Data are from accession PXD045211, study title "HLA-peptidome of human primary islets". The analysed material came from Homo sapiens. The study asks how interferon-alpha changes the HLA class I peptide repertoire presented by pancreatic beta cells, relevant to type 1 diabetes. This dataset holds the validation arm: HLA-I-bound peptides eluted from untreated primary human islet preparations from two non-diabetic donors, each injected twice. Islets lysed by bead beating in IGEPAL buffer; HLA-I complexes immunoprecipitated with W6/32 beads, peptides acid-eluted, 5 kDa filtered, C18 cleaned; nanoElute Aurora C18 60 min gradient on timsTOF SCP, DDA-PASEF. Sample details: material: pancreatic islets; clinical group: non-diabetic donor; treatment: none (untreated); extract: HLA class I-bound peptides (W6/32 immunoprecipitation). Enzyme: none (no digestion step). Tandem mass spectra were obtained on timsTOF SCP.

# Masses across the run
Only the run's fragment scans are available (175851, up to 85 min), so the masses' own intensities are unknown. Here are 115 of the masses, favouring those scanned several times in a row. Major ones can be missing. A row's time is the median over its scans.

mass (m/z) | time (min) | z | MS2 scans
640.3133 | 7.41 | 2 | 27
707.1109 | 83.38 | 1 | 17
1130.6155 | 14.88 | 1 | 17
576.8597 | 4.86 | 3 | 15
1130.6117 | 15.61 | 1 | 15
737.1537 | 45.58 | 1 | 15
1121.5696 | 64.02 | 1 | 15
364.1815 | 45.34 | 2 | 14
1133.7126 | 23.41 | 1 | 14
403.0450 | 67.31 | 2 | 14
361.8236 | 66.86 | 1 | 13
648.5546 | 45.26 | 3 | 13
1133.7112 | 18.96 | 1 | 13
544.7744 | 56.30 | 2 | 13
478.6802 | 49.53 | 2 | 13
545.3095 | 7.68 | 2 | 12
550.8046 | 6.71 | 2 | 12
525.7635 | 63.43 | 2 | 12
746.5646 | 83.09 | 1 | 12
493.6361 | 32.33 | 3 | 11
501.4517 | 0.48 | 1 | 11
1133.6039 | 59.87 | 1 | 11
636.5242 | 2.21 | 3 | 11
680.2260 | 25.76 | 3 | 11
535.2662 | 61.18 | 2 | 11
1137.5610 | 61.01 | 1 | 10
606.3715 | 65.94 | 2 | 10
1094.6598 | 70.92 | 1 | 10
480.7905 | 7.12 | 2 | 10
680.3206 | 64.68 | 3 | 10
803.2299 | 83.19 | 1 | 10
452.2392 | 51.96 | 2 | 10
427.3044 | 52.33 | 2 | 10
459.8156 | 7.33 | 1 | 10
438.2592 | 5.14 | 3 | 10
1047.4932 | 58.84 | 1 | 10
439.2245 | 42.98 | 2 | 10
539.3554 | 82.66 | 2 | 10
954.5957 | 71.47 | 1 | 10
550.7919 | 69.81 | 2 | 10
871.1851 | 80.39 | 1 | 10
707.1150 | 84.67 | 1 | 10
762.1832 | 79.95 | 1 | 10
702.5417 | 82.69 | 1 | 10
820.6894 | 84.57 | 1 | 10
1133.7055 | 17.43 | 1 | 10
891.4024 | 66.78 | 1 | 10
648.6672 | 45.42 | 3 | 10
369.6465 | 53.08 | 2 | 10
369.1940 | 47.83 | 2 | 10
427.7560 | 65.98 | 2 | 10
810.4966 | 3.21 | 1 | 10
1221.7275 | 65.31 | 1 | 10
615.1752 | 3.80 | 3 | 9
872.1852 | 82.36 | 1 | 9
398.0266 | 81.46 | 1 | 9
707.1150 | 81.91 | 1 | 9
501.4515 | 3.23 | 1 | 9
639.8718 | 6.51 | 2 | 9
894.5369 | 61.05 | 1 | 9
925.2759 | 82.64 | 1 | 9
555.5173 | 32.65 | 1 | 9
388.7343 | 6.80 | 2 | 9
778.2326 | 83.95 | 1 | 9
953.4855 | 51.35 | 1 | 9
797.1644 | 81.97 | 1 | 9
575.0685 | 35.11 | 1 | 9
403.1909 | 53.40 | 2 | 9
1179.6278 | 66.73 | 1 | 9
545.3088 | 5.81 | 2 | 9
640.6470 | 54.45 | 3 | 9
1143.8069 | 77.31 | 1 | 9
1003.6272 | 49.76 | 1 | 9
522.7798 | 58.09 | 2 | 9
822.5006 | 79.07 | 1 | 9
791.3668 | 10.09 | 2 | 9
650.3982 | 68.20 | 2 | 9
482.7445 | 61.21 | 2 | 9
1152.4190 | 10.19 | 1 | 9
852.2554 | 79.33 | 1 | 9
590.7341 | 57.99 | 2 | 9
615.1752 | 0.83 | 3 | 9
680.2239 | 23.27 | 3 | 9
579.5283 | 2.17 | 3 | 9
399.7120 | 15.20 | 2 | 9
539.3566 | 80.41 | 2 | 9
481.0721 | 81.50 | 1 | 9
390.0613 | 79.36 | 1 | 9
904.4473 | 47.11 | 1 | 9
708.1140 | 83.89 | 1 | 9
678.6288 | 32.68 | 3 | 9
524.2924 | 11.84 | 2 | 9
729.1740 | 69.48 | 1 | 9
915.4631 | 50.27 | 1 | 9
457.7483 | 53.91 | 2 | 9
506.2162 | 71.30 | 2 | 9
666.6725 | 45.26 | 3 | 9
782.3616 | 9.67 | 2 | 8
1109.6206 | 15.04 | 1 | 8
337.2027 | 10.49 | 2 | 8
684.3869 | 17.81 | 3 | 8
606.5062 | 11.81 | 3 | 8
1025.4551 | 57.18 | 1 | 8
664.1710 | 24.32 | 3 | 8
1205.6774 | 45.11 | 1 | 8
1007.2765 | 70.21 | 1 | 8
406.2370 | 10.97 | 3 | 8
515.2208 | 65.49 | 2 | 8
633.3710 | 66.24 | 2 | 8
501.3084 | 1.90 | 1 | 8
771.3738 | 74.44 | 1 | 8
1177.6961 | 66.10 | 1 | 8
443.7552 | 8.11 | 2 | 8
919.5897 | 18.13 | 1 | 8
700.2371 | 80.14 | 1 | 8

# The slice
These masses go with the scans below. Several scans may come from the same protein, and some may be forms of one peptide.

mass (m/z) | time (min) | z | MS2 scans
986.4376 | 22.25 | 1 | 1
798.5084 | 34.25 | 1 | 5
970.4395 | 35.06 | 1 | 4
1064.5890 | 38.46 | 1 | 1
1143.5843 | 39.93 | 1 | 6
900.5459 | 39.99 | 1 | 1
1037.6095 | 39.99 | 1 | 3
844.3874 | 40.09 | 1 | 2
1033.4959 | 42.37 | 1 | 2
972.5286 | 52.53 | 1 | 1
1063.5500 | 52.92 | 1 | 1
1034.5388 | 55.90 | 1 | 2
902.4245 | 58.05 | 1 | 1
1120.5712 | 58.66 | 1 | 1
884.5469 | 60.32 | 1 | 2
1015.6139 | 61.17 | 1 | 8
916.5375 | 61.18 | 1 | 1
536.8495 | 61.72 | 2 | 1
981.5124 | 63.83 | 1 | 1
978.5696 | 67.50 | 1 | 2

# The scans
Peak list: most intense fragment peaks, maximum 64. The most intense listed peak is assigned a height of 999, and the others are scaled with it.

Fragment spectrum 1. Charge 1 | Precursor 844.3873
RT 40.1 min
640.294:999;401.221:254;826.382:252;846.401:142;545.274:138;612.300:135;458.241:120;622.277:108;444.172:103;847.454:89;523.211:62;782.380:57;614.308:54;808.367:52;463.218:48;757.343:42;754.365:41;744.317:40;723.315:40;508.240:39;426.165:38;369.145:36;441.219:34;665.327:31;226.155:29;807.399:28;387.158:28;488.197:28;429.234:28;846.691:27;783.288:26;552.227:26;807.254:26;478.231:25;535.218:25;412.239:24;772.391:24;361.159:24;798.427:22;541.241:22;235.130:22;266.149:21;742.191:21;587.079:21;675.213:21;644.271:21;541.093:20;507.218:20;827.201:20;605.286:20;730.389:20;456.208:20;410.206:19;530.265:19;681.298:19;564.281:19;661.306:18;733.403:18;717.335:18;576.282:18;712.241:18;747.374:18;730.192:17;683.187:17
Match: SPDSGPVW (99%)
Peak annotations: 369.145 -> b4-H2O; 387.158 -> b4; 401.221 -> y3; 426.165 -> b5-H2O; 444.172 -> b5; 458.241 -> y4; 523.211 -> b6-H2O; 541.241 -> b6; 545.274 -> y5; 612.300 -> a7; 622.277 -> b7-H2O; 640.294 -> b7; 757.343 -> y7; 826.382 -> precursor-H2O

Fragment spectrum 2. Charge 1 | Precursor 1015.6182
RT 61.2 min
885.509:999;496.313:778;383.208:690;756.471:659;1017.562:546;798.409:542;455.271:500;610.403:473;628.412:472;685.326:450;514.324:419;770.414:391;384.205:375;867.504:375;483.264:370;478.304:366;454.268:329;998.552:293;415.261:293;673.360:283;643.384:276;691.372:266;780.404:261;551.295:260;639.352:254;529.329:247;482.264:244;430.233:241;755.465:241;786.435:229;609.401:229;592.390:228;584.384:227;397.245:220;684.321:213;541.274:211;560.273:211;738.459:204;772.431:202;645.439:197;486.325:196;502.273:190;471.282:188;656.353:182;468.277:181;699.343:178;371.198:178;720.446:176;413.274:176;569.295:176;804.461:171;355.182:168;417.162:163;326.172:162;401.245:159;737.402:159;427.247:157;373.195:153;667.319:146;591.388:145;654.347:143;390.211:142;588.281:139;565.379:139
Match: VLISTLQEL (90%)
Peak annotations: 371.198 -> y3-H2O; 413.274 -> b4; 486.325 -> a5; 496.313 -> b5-H2O; 502.273 -> y4; 514.324 -> b5; 609.401 -> b6-H2O; 673.360 -> y6-NH3; 738.459 -> b7-NH3; 755.465 -> b7; 786.435 -> y7-NH3; 867.504 -> b8-NH3; 998.552 -> precursor-NH3

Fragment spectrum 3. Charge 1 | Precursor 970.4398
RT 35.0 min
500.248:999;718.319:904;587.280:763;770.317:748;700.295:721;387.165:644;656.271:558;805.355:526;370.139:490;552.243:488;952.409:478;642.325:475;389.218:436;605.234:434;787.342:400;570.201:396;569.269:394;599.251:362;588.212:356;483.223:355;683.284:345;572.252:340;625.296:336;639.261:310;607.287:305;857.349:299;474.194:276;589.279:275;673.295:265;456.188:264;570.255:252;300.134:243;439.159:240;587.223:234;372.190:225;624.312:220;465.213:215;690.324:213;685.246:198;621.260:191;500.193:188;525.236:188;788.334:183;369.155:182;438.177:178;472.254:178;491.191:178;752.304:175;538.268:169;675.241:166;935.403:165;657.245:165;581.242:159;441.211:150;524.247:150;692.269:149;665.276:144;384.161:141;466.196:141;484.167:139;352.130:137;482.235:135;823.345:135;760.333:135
Match: ISNGQSMSF (99%)
Peak annotations: 300.134 -> int. NGQ; 372.190 -> b4; 384.161 -> y3; 387.165 -> int. SNGQ; 472.254 -> a5; 482.235 -> b5-H2O; 483.223 -> b5-NH3; 500.248 -> b5; 569.269 -> b6-H2O; 570.255 -> b6-NH3; 581.242 -> y5-H2O; 587.280 -> b6; 599.251 -> y5; 656.271 -> y6; 690.324 -> a7; 718.319 -> b7; 752.304 -> y7-H2O; 770.317 -> y7; 787.342 -> b8-H2O; 788.334 -> b8-NH3; 805.355 -> b8; 857.349 -> y8

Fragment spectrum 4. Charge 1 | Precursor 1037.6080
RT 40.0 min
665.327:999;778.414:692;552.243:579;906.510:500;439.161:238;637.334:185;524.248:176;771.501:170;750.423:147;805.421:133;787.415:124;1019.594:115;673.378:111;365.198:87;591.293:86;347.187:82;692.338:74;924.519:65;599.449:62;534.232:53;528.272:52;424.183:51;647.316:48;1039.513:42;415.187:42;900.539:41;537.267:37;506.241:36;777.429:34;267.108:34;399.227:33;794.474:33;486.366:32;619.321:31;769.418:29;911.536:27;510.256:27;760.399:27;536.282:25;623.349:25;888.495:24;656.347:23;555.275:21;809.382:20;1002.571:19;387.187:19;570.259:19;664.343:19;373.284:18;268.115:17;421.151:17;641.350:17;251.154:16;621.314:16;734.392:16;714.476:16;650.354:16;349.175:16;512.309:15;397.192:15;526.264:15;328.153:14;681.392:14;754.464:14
Match: HEGDIILKI (99%)
Peak annotations: 267.108 -> b2; 373.284 -> y3; 399.227 -> int. GDII; 415.187 -> int. EGDI; 421.151 -> b4-H2O; 439.161 -> b4; 486.366 -> y4; 524.248 -> a5; 534.232 -> b5-H2O; 552.243 -> b5; 599.449 -> y5; 637.334 -> a6; 647.316 -> b6-H2O; 665.327 -> b6; 714.476 -> y6; 750.423 -> a7; 754.464 -> y7-NH3; 760.399 -> b7-H2O; 771.501 -> y7; 778.414 -> b7; 888.495 -> b8-H2O; 900.539 -> y8; 906.510 -> b8; 1019.594 -> precursor-H2O

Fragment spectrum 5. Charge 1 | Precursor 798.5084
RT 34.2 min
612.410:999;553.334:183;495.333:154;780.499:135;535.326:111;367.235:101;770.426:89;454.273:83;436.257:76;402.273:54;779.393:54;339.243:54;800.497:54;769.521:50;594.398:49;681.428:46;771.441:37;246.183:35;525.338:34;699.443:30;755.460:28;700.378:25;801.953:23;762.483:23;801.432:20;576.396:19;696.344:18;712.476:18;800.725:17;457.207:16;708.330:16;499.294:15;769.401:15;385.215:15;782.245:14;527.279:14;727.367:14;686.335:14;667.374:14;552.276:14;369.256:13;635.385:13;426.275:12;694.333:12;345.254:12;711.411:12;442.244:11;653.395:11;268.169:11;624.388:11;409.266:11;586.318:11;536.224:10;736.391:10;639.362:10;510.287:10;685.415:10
Match: SVPLGVKV (99%)
Peak annotations: 246.183 -> y2; 268.169 -> int. PLG; 345.254 -> y3; 367.235 -> int. VPLG; 402.273 -> y4; 426.275 -> a5; 436.257 -> b5-H2O; 454.273 -> b5; 495.333 -> int. PLGVK; 525.338 -> a6; 535.326 -> b6-H2O; 553.334 -> b6; 612.410 -> y6; 681.428 -> b7; 780.499 -> precursor-H2O

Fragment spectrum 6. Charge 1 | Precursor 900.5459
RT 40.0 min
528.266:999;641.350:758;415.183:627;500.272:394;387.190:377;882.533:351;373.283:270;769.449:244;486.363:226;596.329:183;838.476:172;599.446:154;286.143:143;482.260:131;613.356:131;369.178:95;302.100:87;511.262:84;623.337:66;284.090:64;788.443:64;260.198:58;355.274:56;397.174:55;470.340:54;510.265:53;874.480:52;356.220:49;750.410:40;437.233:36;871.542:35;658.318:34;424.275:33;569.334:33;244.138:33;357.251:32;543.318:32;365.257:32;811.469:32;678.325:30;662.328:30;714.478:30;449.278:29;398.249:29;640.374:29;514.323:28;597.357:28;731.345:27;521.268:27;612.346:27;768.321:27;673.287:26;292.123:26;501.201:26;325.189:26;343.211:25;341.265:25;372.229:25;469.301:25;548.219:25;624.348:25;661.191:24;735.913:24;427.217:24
Relative to scan 4, this peptide measures about 137.06 Da lighter. The peaks in common include that scan's y3, y4, y5 and y6. Moved by the same mass: scan 4's b4 to 302.100 (b3 here), b5 to 415.183 (b4 here), b6 to 528.266 (b5 here), b7 to 641.350 (b6 here), b8 to 769.449 (b7 here).
Match: EGDIILKI (98%)
Peak annotations: 260.198 -> y2; 286.143 -> int. GDI; 302.100 -> b3; 355.274 -> y3-H2O; 373.283 -> y3; 387.190 -> a4; 397.174 -> b4-H2O; 415.183 -> b4; 486.363 -> y4; 500.272 -> a5; 510.265 -> b5-H2O; 528.266 -> b5; 599.446 -> y5; 613.356 -> a6; 623.337 -> b6-H2O; 624.348 -> b6-H2O iso1; 641.350 -> b6; 714.478 -> y6; 769.449 -> b7; 882.533 -> precursor-H2O

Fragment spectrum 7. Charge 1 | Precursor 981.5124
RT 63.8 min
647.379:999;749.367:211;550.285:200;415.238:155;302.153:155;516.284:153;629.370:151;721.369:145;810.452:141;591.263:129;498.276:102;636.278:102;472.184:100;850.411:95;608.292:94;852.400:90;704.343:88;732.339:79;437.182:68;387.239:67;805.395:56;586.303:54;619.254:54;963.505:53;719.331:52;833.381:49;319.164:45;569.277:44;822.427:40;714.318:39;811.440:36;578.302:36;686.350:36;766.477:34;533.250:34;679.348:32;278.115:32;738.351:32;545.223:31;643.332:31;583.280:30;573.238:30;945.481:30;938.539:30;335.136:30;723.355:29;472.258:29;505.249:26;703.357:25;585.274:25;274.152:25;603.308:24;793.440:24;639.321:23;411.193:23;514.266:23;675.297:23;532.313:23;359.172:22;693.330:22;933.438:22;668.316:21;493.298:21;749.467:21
Match: GNYPGFLTI (99%)
Peak annotations: 278.115 -> int. NY; 302.153 -> int. PGF; 335.136 -> b3; 415.238 -> int. PGFL; 472.184 -> b5-NH3; 493.298 -> y4; 516.284 -> int. PGFLT; 532.313 -> y5-H2O; 608.292 -> a6; 619.254 -> b6-NH3; 629.370 -> y6-H2O; 636.278 -> b6; 647.379 -> y6; 721.369 -> a7; 732.339 -> b7-NH3; 749.367 -> b7; 810.452 -> y7; 822.427 -> a8; 833.381 -> b8-NH3; 850.411 -> b8; 963.505 -> precursor-H2O

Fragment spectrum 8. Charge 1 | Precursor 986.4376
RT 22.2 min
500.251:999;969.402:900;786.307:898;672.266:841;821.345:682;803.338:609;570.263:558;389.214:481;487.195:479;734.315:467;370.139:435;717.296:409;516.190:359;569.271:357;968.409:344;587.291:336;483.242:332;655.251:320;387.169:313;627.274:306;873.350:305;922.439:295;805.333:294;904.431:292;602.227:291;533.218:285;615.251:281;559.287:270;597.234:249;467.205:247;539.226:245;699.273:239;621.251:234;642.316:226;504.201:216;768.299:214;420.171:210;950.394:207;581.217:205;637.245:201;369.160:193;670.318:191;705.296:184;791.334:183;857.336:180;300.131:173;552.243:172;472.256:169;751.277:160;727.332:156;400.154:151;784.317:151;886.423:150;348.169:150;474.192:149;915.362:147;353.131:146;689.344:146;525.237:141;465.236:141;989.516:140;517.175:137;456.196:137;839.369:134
Relative to scan 3, this peptide measures about 16.00 Da heavier. Shared peaks include that scan's b5 and b6. Shifted by that mass: scan 3's b7 to 734.315, b8 to 821.345, y3 to 400.154, y5 to 615.251, y6 to 672.266.
Match: ISNGQSM(ox)SF (99%)
Peak annotations: 300.131 -> int. NGQ; 387.169 -> int. SNGQ; 400.154 -> y3; 472.256 -> a5; 487.195 -> y4; 500.251 -> b5; 559.287 -> a6; 569.271 -> b6-H2O; 570.263 -> b6-NH3; 587.291 -> b6; 597.234 -> y5-H2O; 615.251 -> y5; 655.251 -> y6-NH3; 670.318 -> b7-CH4SO; 672.266 -> y6; 717.296 -> b7-NH3; 734.315 -> b7; 768.299 -> y7-H2O; 786.307 -> y7; 803.338 -> b8-H2O; 821.345 -> b8; 873.350 -> y8; 922.439 -> precursor-CH4SO; 968.409 -> precursor-H2O; 969.402 -> precursor-NH3

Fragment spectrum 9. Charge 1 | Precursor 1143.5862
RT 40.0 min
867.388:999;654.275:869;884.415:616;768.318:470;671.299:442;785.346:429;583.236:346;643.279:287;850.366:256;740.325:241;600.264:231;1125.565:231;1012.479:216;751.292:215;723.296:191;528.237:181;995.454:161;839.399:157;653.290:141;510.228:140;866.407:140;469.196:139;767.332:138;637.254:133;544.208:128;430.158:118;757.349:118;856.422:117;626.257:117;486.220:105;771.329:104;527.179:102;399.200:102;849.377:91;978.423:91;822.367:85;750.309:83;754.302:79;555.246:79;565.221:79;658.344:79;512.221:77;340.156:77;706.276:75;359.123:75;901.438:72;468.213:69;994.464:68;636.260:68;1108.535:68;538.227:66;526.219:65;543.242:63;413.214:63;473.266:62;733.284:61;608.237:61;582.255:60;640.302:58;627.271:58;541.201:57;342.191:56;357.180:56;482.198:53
Match: QLDENANVQL (99%)
Peak annotations: 357.180 -> b3; 359.123 -> int. DEN; 399.200 -> int. NANV; 413.214 -> int. ANVQ; 430.158 -> int. DENA; 473.266 -> y4; 486.220 -> b4; 582.255 -> b5-H2O; 583.236 -> b5-NH3; 600.264 -> b5; 653.290 -> b6-H2O; 654.275 -> b6-NH3; 658.344 -> y6; 671.299 -> b6; 757.349 -> a7; 767.332 -> b7-H2O; 768.318 -> b7-NH3; 785.346 -> b7; 856.422 -> a8; 866.407 -> b8-H2O; 867.388 -> b8-NH3; 884.415 -> b8; 994.464 -> b9-H2O; 995.454 -> b9-NH3; 1012.479 -> b9; 1125.565 -> precursor-H2O

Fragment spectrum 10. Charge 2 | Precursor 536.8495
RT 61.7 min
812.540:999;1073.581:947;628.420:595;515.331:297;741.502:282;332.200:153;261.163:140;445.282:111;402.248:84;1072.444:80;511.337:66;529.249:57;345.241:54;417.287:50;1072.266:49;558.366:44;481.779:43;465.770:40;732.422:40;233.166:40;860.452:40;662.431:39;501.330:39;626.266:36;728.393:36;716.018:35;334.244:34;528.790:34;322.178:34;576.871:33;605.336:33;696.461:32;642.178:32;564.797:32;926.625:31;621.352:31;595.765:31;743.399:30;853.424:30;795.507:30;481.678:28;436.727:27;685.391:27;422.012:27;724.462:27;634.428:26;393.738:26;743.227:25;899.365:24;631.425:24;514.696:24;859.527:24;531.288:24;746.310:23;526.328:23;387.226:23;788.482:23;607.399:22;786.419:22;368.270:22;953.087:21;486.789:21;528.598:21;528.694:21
Match: FLAILLQRV (99%)
Peak annotations: 233.166 -> a2; 261.163 -> b2; 332.200 -> b3; 402.248 -> y3; 417.287 -> a4; 445.282 -> b4; 511.337 -> int. LLQR; 515.331 -> y4; 558.366 -> b5; 628.420 -> y5; 724.462 -> y6-NH3; 741.502 -> y6; 795.507 -> y7-NH3; 812.540 -> y7

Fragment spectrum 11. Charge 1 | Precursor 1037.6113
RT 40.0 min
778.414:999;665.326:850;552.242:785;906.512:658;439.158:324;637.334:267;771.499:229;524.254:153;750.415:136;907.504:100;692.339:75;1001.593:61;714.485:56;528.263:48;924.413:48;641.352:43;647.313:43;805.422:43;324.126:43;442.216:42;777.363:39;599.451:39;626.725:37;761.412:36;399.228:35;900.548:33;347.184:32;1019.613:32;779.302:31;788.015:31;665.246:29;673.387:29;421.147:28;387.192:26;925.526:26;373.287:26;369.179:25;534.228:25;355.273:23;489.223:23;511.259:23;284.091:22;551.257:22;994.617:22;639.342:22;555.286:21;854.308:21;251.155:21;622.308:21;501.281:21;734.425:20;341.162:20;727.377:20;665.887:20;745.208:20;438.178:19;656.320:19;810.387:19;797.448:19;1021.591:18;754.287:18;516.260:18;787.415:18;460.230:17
Same precursor as scan 4 and at about the same time. Recurring here: scan 4's b6, b7, b8, y3, y5, y6, y7 and y8.
Match: HEGDIILKI (99%)
Peak annotations: 324.126 -> b3; 355.273 -> y3-H2O; 373.287 -> y3; 399.228 -> int. GDII; 421.147 -> b4-H2O; 439.158 -> b4; 524.254 -> a5; 534.228 -> b5-H2O; 552.242 -> b5; 599.451 -> y5; 637.334 -> a6; 647.313 -> b6-H2O; 665.326 -> b6; 714.485 -> y6; 750.415 -> a7; 771.499 -> y7; 778.414 -> b7; 900.548 -> y8; 906.512 -> b8; 907.504 -> b8 iso1

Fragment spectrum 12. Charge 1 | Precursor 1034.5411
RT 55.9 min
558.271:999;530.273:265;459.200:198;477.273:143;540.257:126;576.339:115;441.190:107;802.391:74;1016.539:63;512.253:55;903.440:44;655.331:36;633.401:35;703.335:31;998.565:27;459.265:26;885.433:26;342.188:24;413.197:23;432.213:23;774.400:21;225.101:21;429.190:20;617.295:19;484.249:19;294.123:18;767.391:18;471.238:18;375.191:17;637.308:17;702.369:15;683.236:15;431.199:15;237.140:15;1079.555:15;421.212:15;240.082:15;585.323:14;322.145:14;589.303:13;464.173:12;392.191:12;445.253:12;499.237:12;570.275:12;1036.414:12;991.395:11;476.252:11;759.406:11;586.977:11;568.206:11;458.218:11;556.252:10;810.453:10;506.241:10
Match: HSSFVPFTI (99%)
Peak annotations: 225.101 -> b2; 322.145 -> int. SSF; 421.212 -> int. SSFV; 431.199 -> a4; 441.190 -> b4-H2O; 445.253 -> int. VPFT; 459.200 -> b4; 459.265 -> y4-H2O; 477.273 -> y4; 530.273 -> a5; 540.257 -> b5-H2O; 558.271 -> b5; 576.339 -> y5; 637.308 -> b6-H2O; 655.331 -> b6; 774.400 -> a7; 802.391 -> b7; 810.453 -> y7; 885.433 -> b8-H2O; 903.440 -> b8; 1016.539 -> precursor-H2O

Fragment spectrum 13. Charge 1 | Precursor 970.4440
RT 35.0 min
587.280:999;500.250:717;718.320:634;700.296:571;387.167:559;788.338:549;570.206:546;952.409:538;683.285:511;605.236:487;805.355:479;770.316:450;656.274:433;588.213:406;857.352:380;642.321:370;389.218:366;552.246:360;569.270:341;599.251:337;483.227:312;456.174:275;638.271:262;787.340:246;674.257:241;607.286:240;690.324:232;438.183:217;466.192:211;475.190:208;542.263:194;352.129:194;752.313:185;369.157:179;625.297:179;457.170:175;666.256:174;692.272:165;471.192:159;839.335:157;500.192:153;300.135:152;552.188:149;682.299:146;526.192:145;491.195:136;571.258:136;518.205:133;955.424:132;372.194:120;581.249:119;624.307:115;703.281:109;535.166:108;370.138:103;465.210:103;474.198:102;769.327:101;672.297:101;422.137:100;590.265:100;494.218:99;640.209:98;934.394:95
The same precursor as scan 3 and at about the same time. Shared peaks include scan 3's b5, b6, b7, b8, y5, y6, y7 and y8.
Match: ISNGQSMSF (99%)
Peak annotations: 300.135 -> int. NGQ; 387.167 -> int. SNGQ; 471.192 -> y4; 483.227 -> b5-NH3; 500.250 -> b5; 569.270 -> b6-H2O; 587.280 -> b6; 599.251 -> y5; 656.274 -> y6; 690.324 -> a7; 718.320 -> b7; 752.313 -> y7-H2O; 770.316 -> y7; 787.340 -> b8-H2O; 805.355 -> b8; 839.335 -> y8-H2O; 857.352 -> y8

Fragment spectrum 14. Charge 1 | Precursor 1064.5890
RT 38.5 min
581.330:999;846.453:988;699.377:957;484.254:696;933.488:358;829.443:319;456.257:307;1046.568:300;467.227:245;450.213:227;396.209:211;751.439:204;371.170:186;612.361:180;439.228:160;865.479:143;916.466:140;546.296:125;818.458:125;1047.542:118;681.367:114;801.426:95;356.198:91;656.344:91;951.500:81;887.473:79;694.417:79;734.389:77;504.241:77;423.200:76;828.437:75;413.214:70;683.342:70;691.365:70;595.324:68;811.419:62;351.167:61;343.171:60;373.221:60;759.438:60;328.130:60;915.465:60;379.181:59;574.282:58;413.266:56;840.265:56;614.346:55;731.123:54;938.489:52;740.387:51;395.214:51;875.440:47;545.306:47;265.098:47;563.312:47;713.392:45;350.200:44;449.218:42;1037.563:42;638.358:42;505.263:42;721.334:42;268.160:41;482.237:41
Match: AQNGLKSFSI (99%)
Peak annotations: 343.171 -> a4; 371.170 -> b4; 413.214 -> int. QNGL; 456.257 -> a5; 467.227 -> b5-NH3; 484.254 -> b5; 563.312 -> y5-H2O; 581.330 -> y5; 595.324 -> b6-NH3; 612.361 -> b6; 681.367 -> b7-H2O; 694.417 -> y6; 699.377 -> b7; 751.439 -> y7; 818.458 -> a8; 828.437 -> b8-H2O; 846.453 -> b8; 865.479 -> y8; 915.465 -> b9-H2O; 916.466 -> b9-NH3; 933.488 -> b9; 1046.568 -> precursor-H2O; 1047.542 -> precursor-NH3

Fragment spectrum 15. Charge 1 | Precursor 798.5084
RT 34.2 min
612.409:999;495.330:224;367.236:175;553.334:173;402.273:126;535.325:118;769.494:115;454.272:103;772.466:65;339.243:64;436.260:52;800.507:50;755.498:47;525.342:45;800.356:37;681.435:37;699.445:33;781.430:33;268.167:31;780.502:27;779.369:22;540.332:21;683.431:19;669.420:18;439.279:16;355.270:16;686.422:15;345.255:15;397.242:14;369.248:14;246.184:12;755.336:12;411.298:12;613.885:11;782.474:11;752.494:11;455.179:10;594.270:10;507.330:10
Same precursor as scan 5 and at about the same time. Shared peaks include that scan's b5, b6, b7, y2, y3, y4 and y6.
Match: SVPLGVKV (99%)
Peak annotations: 246.184 -> y2; 268.167 -> int. PLG; 345.255 -> y3; 367.236 -> int. VPLG; 369.248 -> a4; 397.242 -> b4; 402.273 -> y4; 436.260 -> b5-H2O; 454.272 -> b5; 495.330 -> int. PLGVK; 525.342 -> a6; 535.325 -> b6-H2O; 553.334 -> b6; 612.409 -> y6; 681.435 -> b7; 780.502 -> precursor-H2O

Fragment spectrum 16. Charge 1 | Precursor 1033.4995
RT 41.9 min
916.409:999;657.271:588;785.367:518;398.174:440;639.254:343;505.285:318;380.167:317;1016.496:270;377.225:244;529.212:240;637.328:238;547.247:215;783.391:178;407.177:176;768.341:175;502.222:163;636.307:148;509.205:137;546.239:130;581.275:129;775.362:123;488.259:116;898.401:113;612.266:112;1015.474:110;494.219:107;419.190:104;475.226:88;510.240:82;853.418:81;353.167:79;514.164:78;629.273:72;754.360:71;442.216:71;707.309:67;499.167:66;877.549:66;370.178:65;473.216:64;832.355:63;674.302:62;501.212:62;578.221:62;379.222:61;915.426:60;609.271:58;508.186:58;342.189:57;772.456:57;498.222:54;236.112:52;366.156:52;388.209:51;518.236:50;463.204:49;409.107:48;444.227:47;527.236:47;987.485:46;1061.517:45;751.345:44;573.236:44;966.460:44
Match: YSFMQKMV (99%)
Peak annotations: 370.178 -> a3; 377.225 -> y3; 398.174 -> b3; 407.177 -> int. FMQ; 488.259 -> y4-NH3; 501.212 -> a4; 505.285 -> y4; 529.212 -> b4; 629.273 -> a5; 639.254 -> b5-H2O; 657.271 -> b5; 768.341 -> b6-NH3; 783.391 -> y6; 785.367 -> b6; 898.401 -> b7-H2O; 916.409 -> b7; 1015.474 -> precursor-H2O

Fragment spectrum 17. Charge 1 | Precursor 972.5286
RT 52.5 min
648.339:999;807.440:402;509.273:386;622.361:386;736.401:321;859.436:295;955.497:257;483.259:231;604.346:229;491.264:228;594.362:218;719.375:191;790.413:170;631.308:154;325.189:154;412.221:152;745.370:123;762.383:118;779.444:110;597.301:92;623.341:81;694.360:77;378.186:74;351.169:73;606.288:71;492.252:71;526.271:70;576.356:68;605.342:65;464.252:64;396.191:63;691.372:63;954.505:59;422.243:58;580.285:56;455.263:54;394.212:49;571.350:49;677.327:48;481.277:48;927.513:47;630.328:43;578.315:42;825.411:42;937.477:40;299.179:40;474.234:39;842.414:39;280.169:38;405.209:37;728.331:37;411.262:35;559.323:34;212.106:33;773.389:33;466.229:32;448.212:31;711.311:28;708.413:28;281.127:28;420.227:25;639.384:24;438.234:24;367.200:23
Match: LPNPSLNAF (99%)
Peak annotations: 212.106 -> int. PN; 325.189 -> b3; 351.169 -> y3; 396.191 -> int. PNPS; 412.221 -> int. NPSL; 422.243 -> b4; 464.252 -> y4; 481.277 -> a5; 483.259 -> int. PSLNA; 491.264 -> b5-H2O; 492.252 -> b5-NH3; 509.273 -> b5; 594.362 -> a6; 604.346 -> b6-H2O; 605.342 -> b6-H2O iso1; 622.361 -> b6; 630.328 -> y6-H2O; 631.308 -> y6-NH3; 648.339 -> y6; 708.413 -> a7; 719.375 -> b7-NH3; 736.401 -> b7; 762.383 -> y7; 779.444 -> a8; 790.413 -> b8-NH3; 807.440 -> b8; 842.414 -> y8-NH3; 859.436 -> y8; 954.505 -> precursor-H2O; 955.497 -> precursor-NH3

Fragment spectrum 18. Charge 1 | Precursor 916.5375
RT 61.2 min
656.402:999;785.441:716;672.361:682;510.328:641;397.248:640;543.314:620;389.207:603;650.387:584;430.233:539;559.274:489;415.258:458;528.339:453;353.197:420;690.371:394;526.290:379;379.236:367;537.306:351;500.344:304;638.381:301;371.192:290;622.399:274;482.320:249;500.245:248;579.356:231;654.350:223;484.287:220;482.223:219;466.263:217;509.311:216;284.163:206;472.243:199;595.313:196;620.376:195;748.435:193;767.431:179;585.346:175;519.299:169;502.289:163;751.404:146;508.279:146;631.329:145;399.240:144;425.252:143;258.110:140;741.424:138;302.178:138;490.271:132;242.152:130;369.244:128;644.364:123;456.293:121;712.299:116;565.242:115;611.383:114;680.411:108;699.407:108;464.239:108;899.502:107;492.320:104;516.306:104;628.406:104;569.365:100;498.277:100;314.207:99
Match: LISTLQEL (95%)
Peak annotations: 284.163 -> int. IST-H2O; 302.178 -> int. IST; 314.207 -> b3; 371.192 -> y3-H2O; 389.207 -> y3; 397.248 -> b4-H2O; 415.258 -> b4; 430.233 -> int. STLQ; 472.243 -> int. TLQE; 484.287 -> y4-H2O; 500.344 -> a5; 502.289 -> y4; 510.328 -> b5-H2O; 528.339 -> b5; 628.406 -> a6; 638.381 -> b6-H2O; 656.402 -> b6; 672.361 -> y6-H2O; 690.371 -> y6; 767.431 -> b7-H2O; 785.441 -> b7; 899.502 -> precursor-NH3
Probable co-eluting peptide: APPLSAITF, 1+, precursor 916.52. Ions: 379.236 -> b4; 466.263 -> b5; 537.306 -> b6; 650.387 -> b7; 748.435 -> y7

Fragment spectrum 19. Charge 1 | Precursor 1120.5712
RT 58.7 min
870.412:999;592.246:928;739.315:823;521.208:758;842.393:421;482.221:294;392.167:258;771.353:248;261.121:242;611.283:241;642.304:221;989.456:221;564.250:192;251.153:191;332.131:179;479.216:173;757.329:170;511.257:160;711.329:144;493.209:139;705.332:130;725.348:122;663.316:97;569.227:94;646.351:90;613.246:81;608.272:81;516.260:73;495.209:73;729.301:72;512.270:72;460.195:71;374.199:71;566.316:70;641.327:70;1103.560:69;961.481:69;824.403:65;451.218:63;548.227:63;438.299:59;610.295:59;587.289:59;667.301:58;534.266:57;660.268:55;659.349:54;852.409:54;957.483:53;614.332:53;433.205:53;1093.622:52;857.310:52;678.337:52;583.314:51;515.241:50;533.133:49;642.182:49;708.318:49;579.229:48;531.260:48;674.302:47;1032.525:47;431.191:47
Match: HLPYMEAFI (99%)
Peak annotations: 251.153 -> b2; 332.131 -> int. MEA; 392.167 -> int. PYM; 521.208 -> int. PYME; 592.246 -> int. PYMEA; 610.295 -> y5; 642.304 -> b5; 739.315 -> int. PYMEAF; 771.353 -> b6; 842.393 -> b7; 852.409 -> y7-H2O; 870.412 -> y7; 989.456 -> b8

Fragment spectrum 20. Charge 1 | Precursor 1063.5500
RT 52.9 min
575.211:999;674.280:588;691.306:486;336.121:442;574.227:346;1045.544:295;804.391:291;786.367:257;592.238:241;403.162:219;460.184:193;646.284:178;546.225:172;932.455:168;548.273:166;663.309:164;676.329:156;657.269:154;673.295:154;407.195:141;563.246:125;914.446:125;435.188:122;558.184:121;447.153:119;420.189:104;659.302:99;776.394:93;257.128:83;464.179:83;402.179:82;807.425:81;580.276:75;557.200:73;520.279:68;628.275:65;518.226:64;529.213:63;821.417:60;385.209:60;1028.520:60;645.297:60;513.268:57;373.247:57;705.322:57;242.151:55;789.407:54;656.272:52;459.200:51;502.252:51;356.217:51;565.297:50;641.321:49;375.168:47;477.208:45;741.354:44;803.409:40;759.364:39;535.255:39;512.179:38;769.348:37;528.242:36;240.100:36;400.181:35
Match: QQYGDVLQI (99%)
Peak annotations: 242.151 -> y2-H2O; 257.128 -> b2; 336.121 -> int. YGD; 373.247 -> y3; 385.209 -> int. GDVL; 420.189 -> b3; 435.188 -> int. YGDV; 459.200 -> b4-H2O; 460.184 -> b4-NH3; 464.179 -> int. QYGD; 477.208 -> b4; 574.227 -> b5-H2O; 575.211 -> b5-NH3; 592.238 -> b5; 663.309 -> a6; 673.295 -> b6-H2O; 674.280 -> b6-NH3; 691.306 -> b6; 776.394 -> a7; 786.367 -> b7-H2O; 789.407 -> y7-H2O; 804.391 -> b7; 807.425 -> y7; 914.446 -> b8-H2O; 932.455 -> b8; 1045.544 -> precursor-H2O

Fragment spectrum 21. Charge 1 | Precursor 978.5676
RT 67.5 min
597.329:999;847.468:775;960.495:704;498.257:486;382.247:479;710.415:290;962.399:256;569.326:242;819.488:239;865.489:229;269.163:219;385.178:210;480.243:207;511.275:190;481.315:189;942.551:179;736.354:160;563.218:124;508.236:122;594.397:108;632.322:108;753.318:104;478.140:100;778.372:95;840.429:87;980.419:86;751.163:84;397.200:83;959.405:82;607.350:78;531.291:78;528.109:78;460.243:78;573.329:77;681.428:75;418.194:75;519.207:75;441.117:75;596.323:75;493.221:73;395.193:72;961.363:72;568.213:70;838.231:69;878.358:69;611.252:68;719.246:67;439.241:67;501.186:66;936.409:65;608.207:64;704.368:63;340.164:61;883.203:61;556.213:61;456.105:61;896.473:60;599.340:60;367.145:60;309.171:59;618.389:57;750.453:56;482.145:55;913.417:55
Match: (pyro)-QVSSLVLHI (99%)
Peak annotations: 269.163 -> y2; 382.247 -> y3; 385.178 -> b4; 480.243 -> b5-H2O; 481.315 -> y4; 498.257 -> b5; 569.326 -> a6; 594.397 -> y5; 597.329 -> b6; 681.428 -> y6; 710.415 -> b7; 750.453 -> y7-H2O; 847.468 -> b8

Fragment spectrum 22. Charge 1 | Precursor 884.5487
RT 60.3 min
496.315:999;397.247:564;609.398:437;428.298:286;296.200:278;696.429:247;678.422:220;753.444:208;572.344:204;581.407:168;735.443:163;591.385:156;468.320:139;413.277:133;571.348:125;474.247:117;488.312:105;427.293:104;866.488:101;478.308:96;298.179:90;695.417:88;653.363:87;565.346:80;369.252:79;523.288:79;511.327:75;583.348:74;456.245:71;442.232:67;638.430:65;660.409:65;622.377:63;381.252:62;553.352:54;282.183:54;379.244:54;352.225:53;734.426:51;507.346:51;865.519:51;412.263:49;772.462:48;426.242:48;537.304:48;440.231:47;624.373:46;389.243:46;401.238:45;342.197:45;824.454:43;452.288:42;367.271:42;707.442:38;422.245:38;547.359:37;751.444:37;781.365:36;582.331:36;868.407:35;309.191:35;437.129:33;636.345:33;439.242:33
Match: TPVVVLSGL (99%)
Peak annotations: 296.200 -> int. PVV; 298.179 -> b3; 369.252 -> a4; 379.244 -> b4-H2O; 389.243 -> y4; 397.247 -> b4; 468.320 -> a5; 478.308 -> b5-H2O; 488.312 -> y5; 496.315 -> b5; 581.407 -> a6; 591.385 -> b6-H2O; 609.398 -> b6; 678.422 -> b7-H2O; 696.429 -> b7; 735.443 -> b8-H2O; 753.444 -> b8

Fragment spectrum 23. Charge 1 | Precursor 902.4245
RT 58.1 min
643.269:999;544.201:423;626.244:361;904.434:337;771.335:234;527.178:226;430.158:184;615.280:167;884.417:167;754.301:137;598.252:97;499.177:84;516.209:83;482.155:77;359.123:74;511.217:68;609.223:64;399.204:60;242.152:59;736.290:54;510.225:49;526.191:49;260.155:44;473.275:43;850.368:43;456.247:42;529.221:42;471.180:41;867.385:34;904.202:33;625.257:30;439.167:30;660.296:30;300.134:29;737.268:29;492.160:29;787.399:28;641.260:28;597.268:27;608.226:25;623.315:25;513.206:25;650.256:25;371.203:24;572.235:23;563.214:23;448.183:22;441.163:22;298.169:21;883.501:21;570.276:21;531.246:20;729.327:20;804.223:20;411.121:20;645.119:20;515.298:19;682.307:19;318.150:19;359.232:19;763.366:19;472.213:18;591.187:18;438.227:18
Against scan 9, this peptide measures about 241.16 Da lighter. The peaks in common include that scan's y4. Moved by the same mass: scan 9's b8 to 643.269 (b6 here), b9 to 771.335 (b7 here).
Match: DENANVQL (99%)
Peak annotations: 242.152 -> y2-H2O; 300.134 -> int. NAN; 359.123 -> b3; 359.232 -> y3; 399.204 -> int. NANV; 430.158 -> b4; 456.247 -> y4-NH3; 473.275 -> y4; 516.209 -> a5; 526.191 -> b5-H2O; 527.178 -> b5-NH3; 544.201 -> b5; 615.280 -> a6; 625.257 -> b6-H2O; 626.244 -> b6-NH3; 643.269 -> b6; 754.301 -> b7-NH3; 771.335 -> b7; 787.399 -> y7; 884.417 -> precursor-H2O

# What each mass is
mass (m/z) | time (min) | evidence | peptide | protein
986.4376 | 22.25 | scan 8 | ISNGQSM(ox)SF | CYP1A1
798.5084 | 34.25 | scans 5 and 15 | SVPLGVKV | CYP1A1
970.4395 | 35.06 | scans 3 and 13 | ISNGQSMSF | CYP1A1
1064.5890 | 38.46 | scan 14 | AQNGLKSFSI | CYP1A1
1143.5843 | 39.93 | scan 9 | QLDENANVQL | CYP1A1
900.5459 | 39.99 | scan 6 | EGDIILKI | TJP2
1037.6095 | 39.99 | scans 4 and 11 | HEGDIILKI | TJP2
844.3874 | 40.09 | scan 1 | SPDSGPVW | CYP1A1
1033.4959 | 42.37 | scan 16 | YSFMQKMV | CYP1A1
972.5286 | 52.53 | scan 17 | LPNPSLNAF | CYP1A1
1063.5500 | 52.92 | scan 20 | QQYGDVLQI | CYP1A1
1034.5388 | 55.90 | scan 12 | HSSFVPFTI | CYP1A1
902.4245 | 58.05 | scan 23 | DENANVQL | CYP1A1
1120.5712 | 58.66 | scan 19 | HLPYMEAFI | CYP1A1
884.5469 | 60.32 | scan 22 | TPVVVLSGL | CYP1A1
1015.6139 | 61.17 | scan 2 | VLISTLQEL | CYP1A1
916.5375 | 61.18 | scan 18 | LISTLQEL | CYP1A1 (or a close relative)
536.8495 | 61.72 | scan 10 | FLAILLQRV | CYP1A1
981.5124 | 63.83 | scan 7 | GNYPGFLTI | THOC2
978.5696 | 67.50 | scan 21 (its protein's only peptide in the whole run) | (pyro)-QVSSLVLHI | RASA1 (rests on one peptide)

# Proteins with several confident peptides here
- Scans 1, 2, 3, 5, 8, 9, 10, 12, 13, 14, 15, 16, 17, 18, 19, 20, 22 and 23: 15 peptides of Cytochrome P450 1A1 (CYP1A1, P04798). These scans cover residues 68-76, 81-89, 115-131, 138-147, 169-177, 243-251, 259-266, 293-302, 364-372, 378-386, 470-478 and 481-488 of its 512 residues. 1 of the peptides could also come from a close relative.
- Scans 4, 6 and 11: 2 peptides of Tight junction protein 2 (TJP2, Q9UDY2). These scans cover residues 345-353 of its 1190 residues.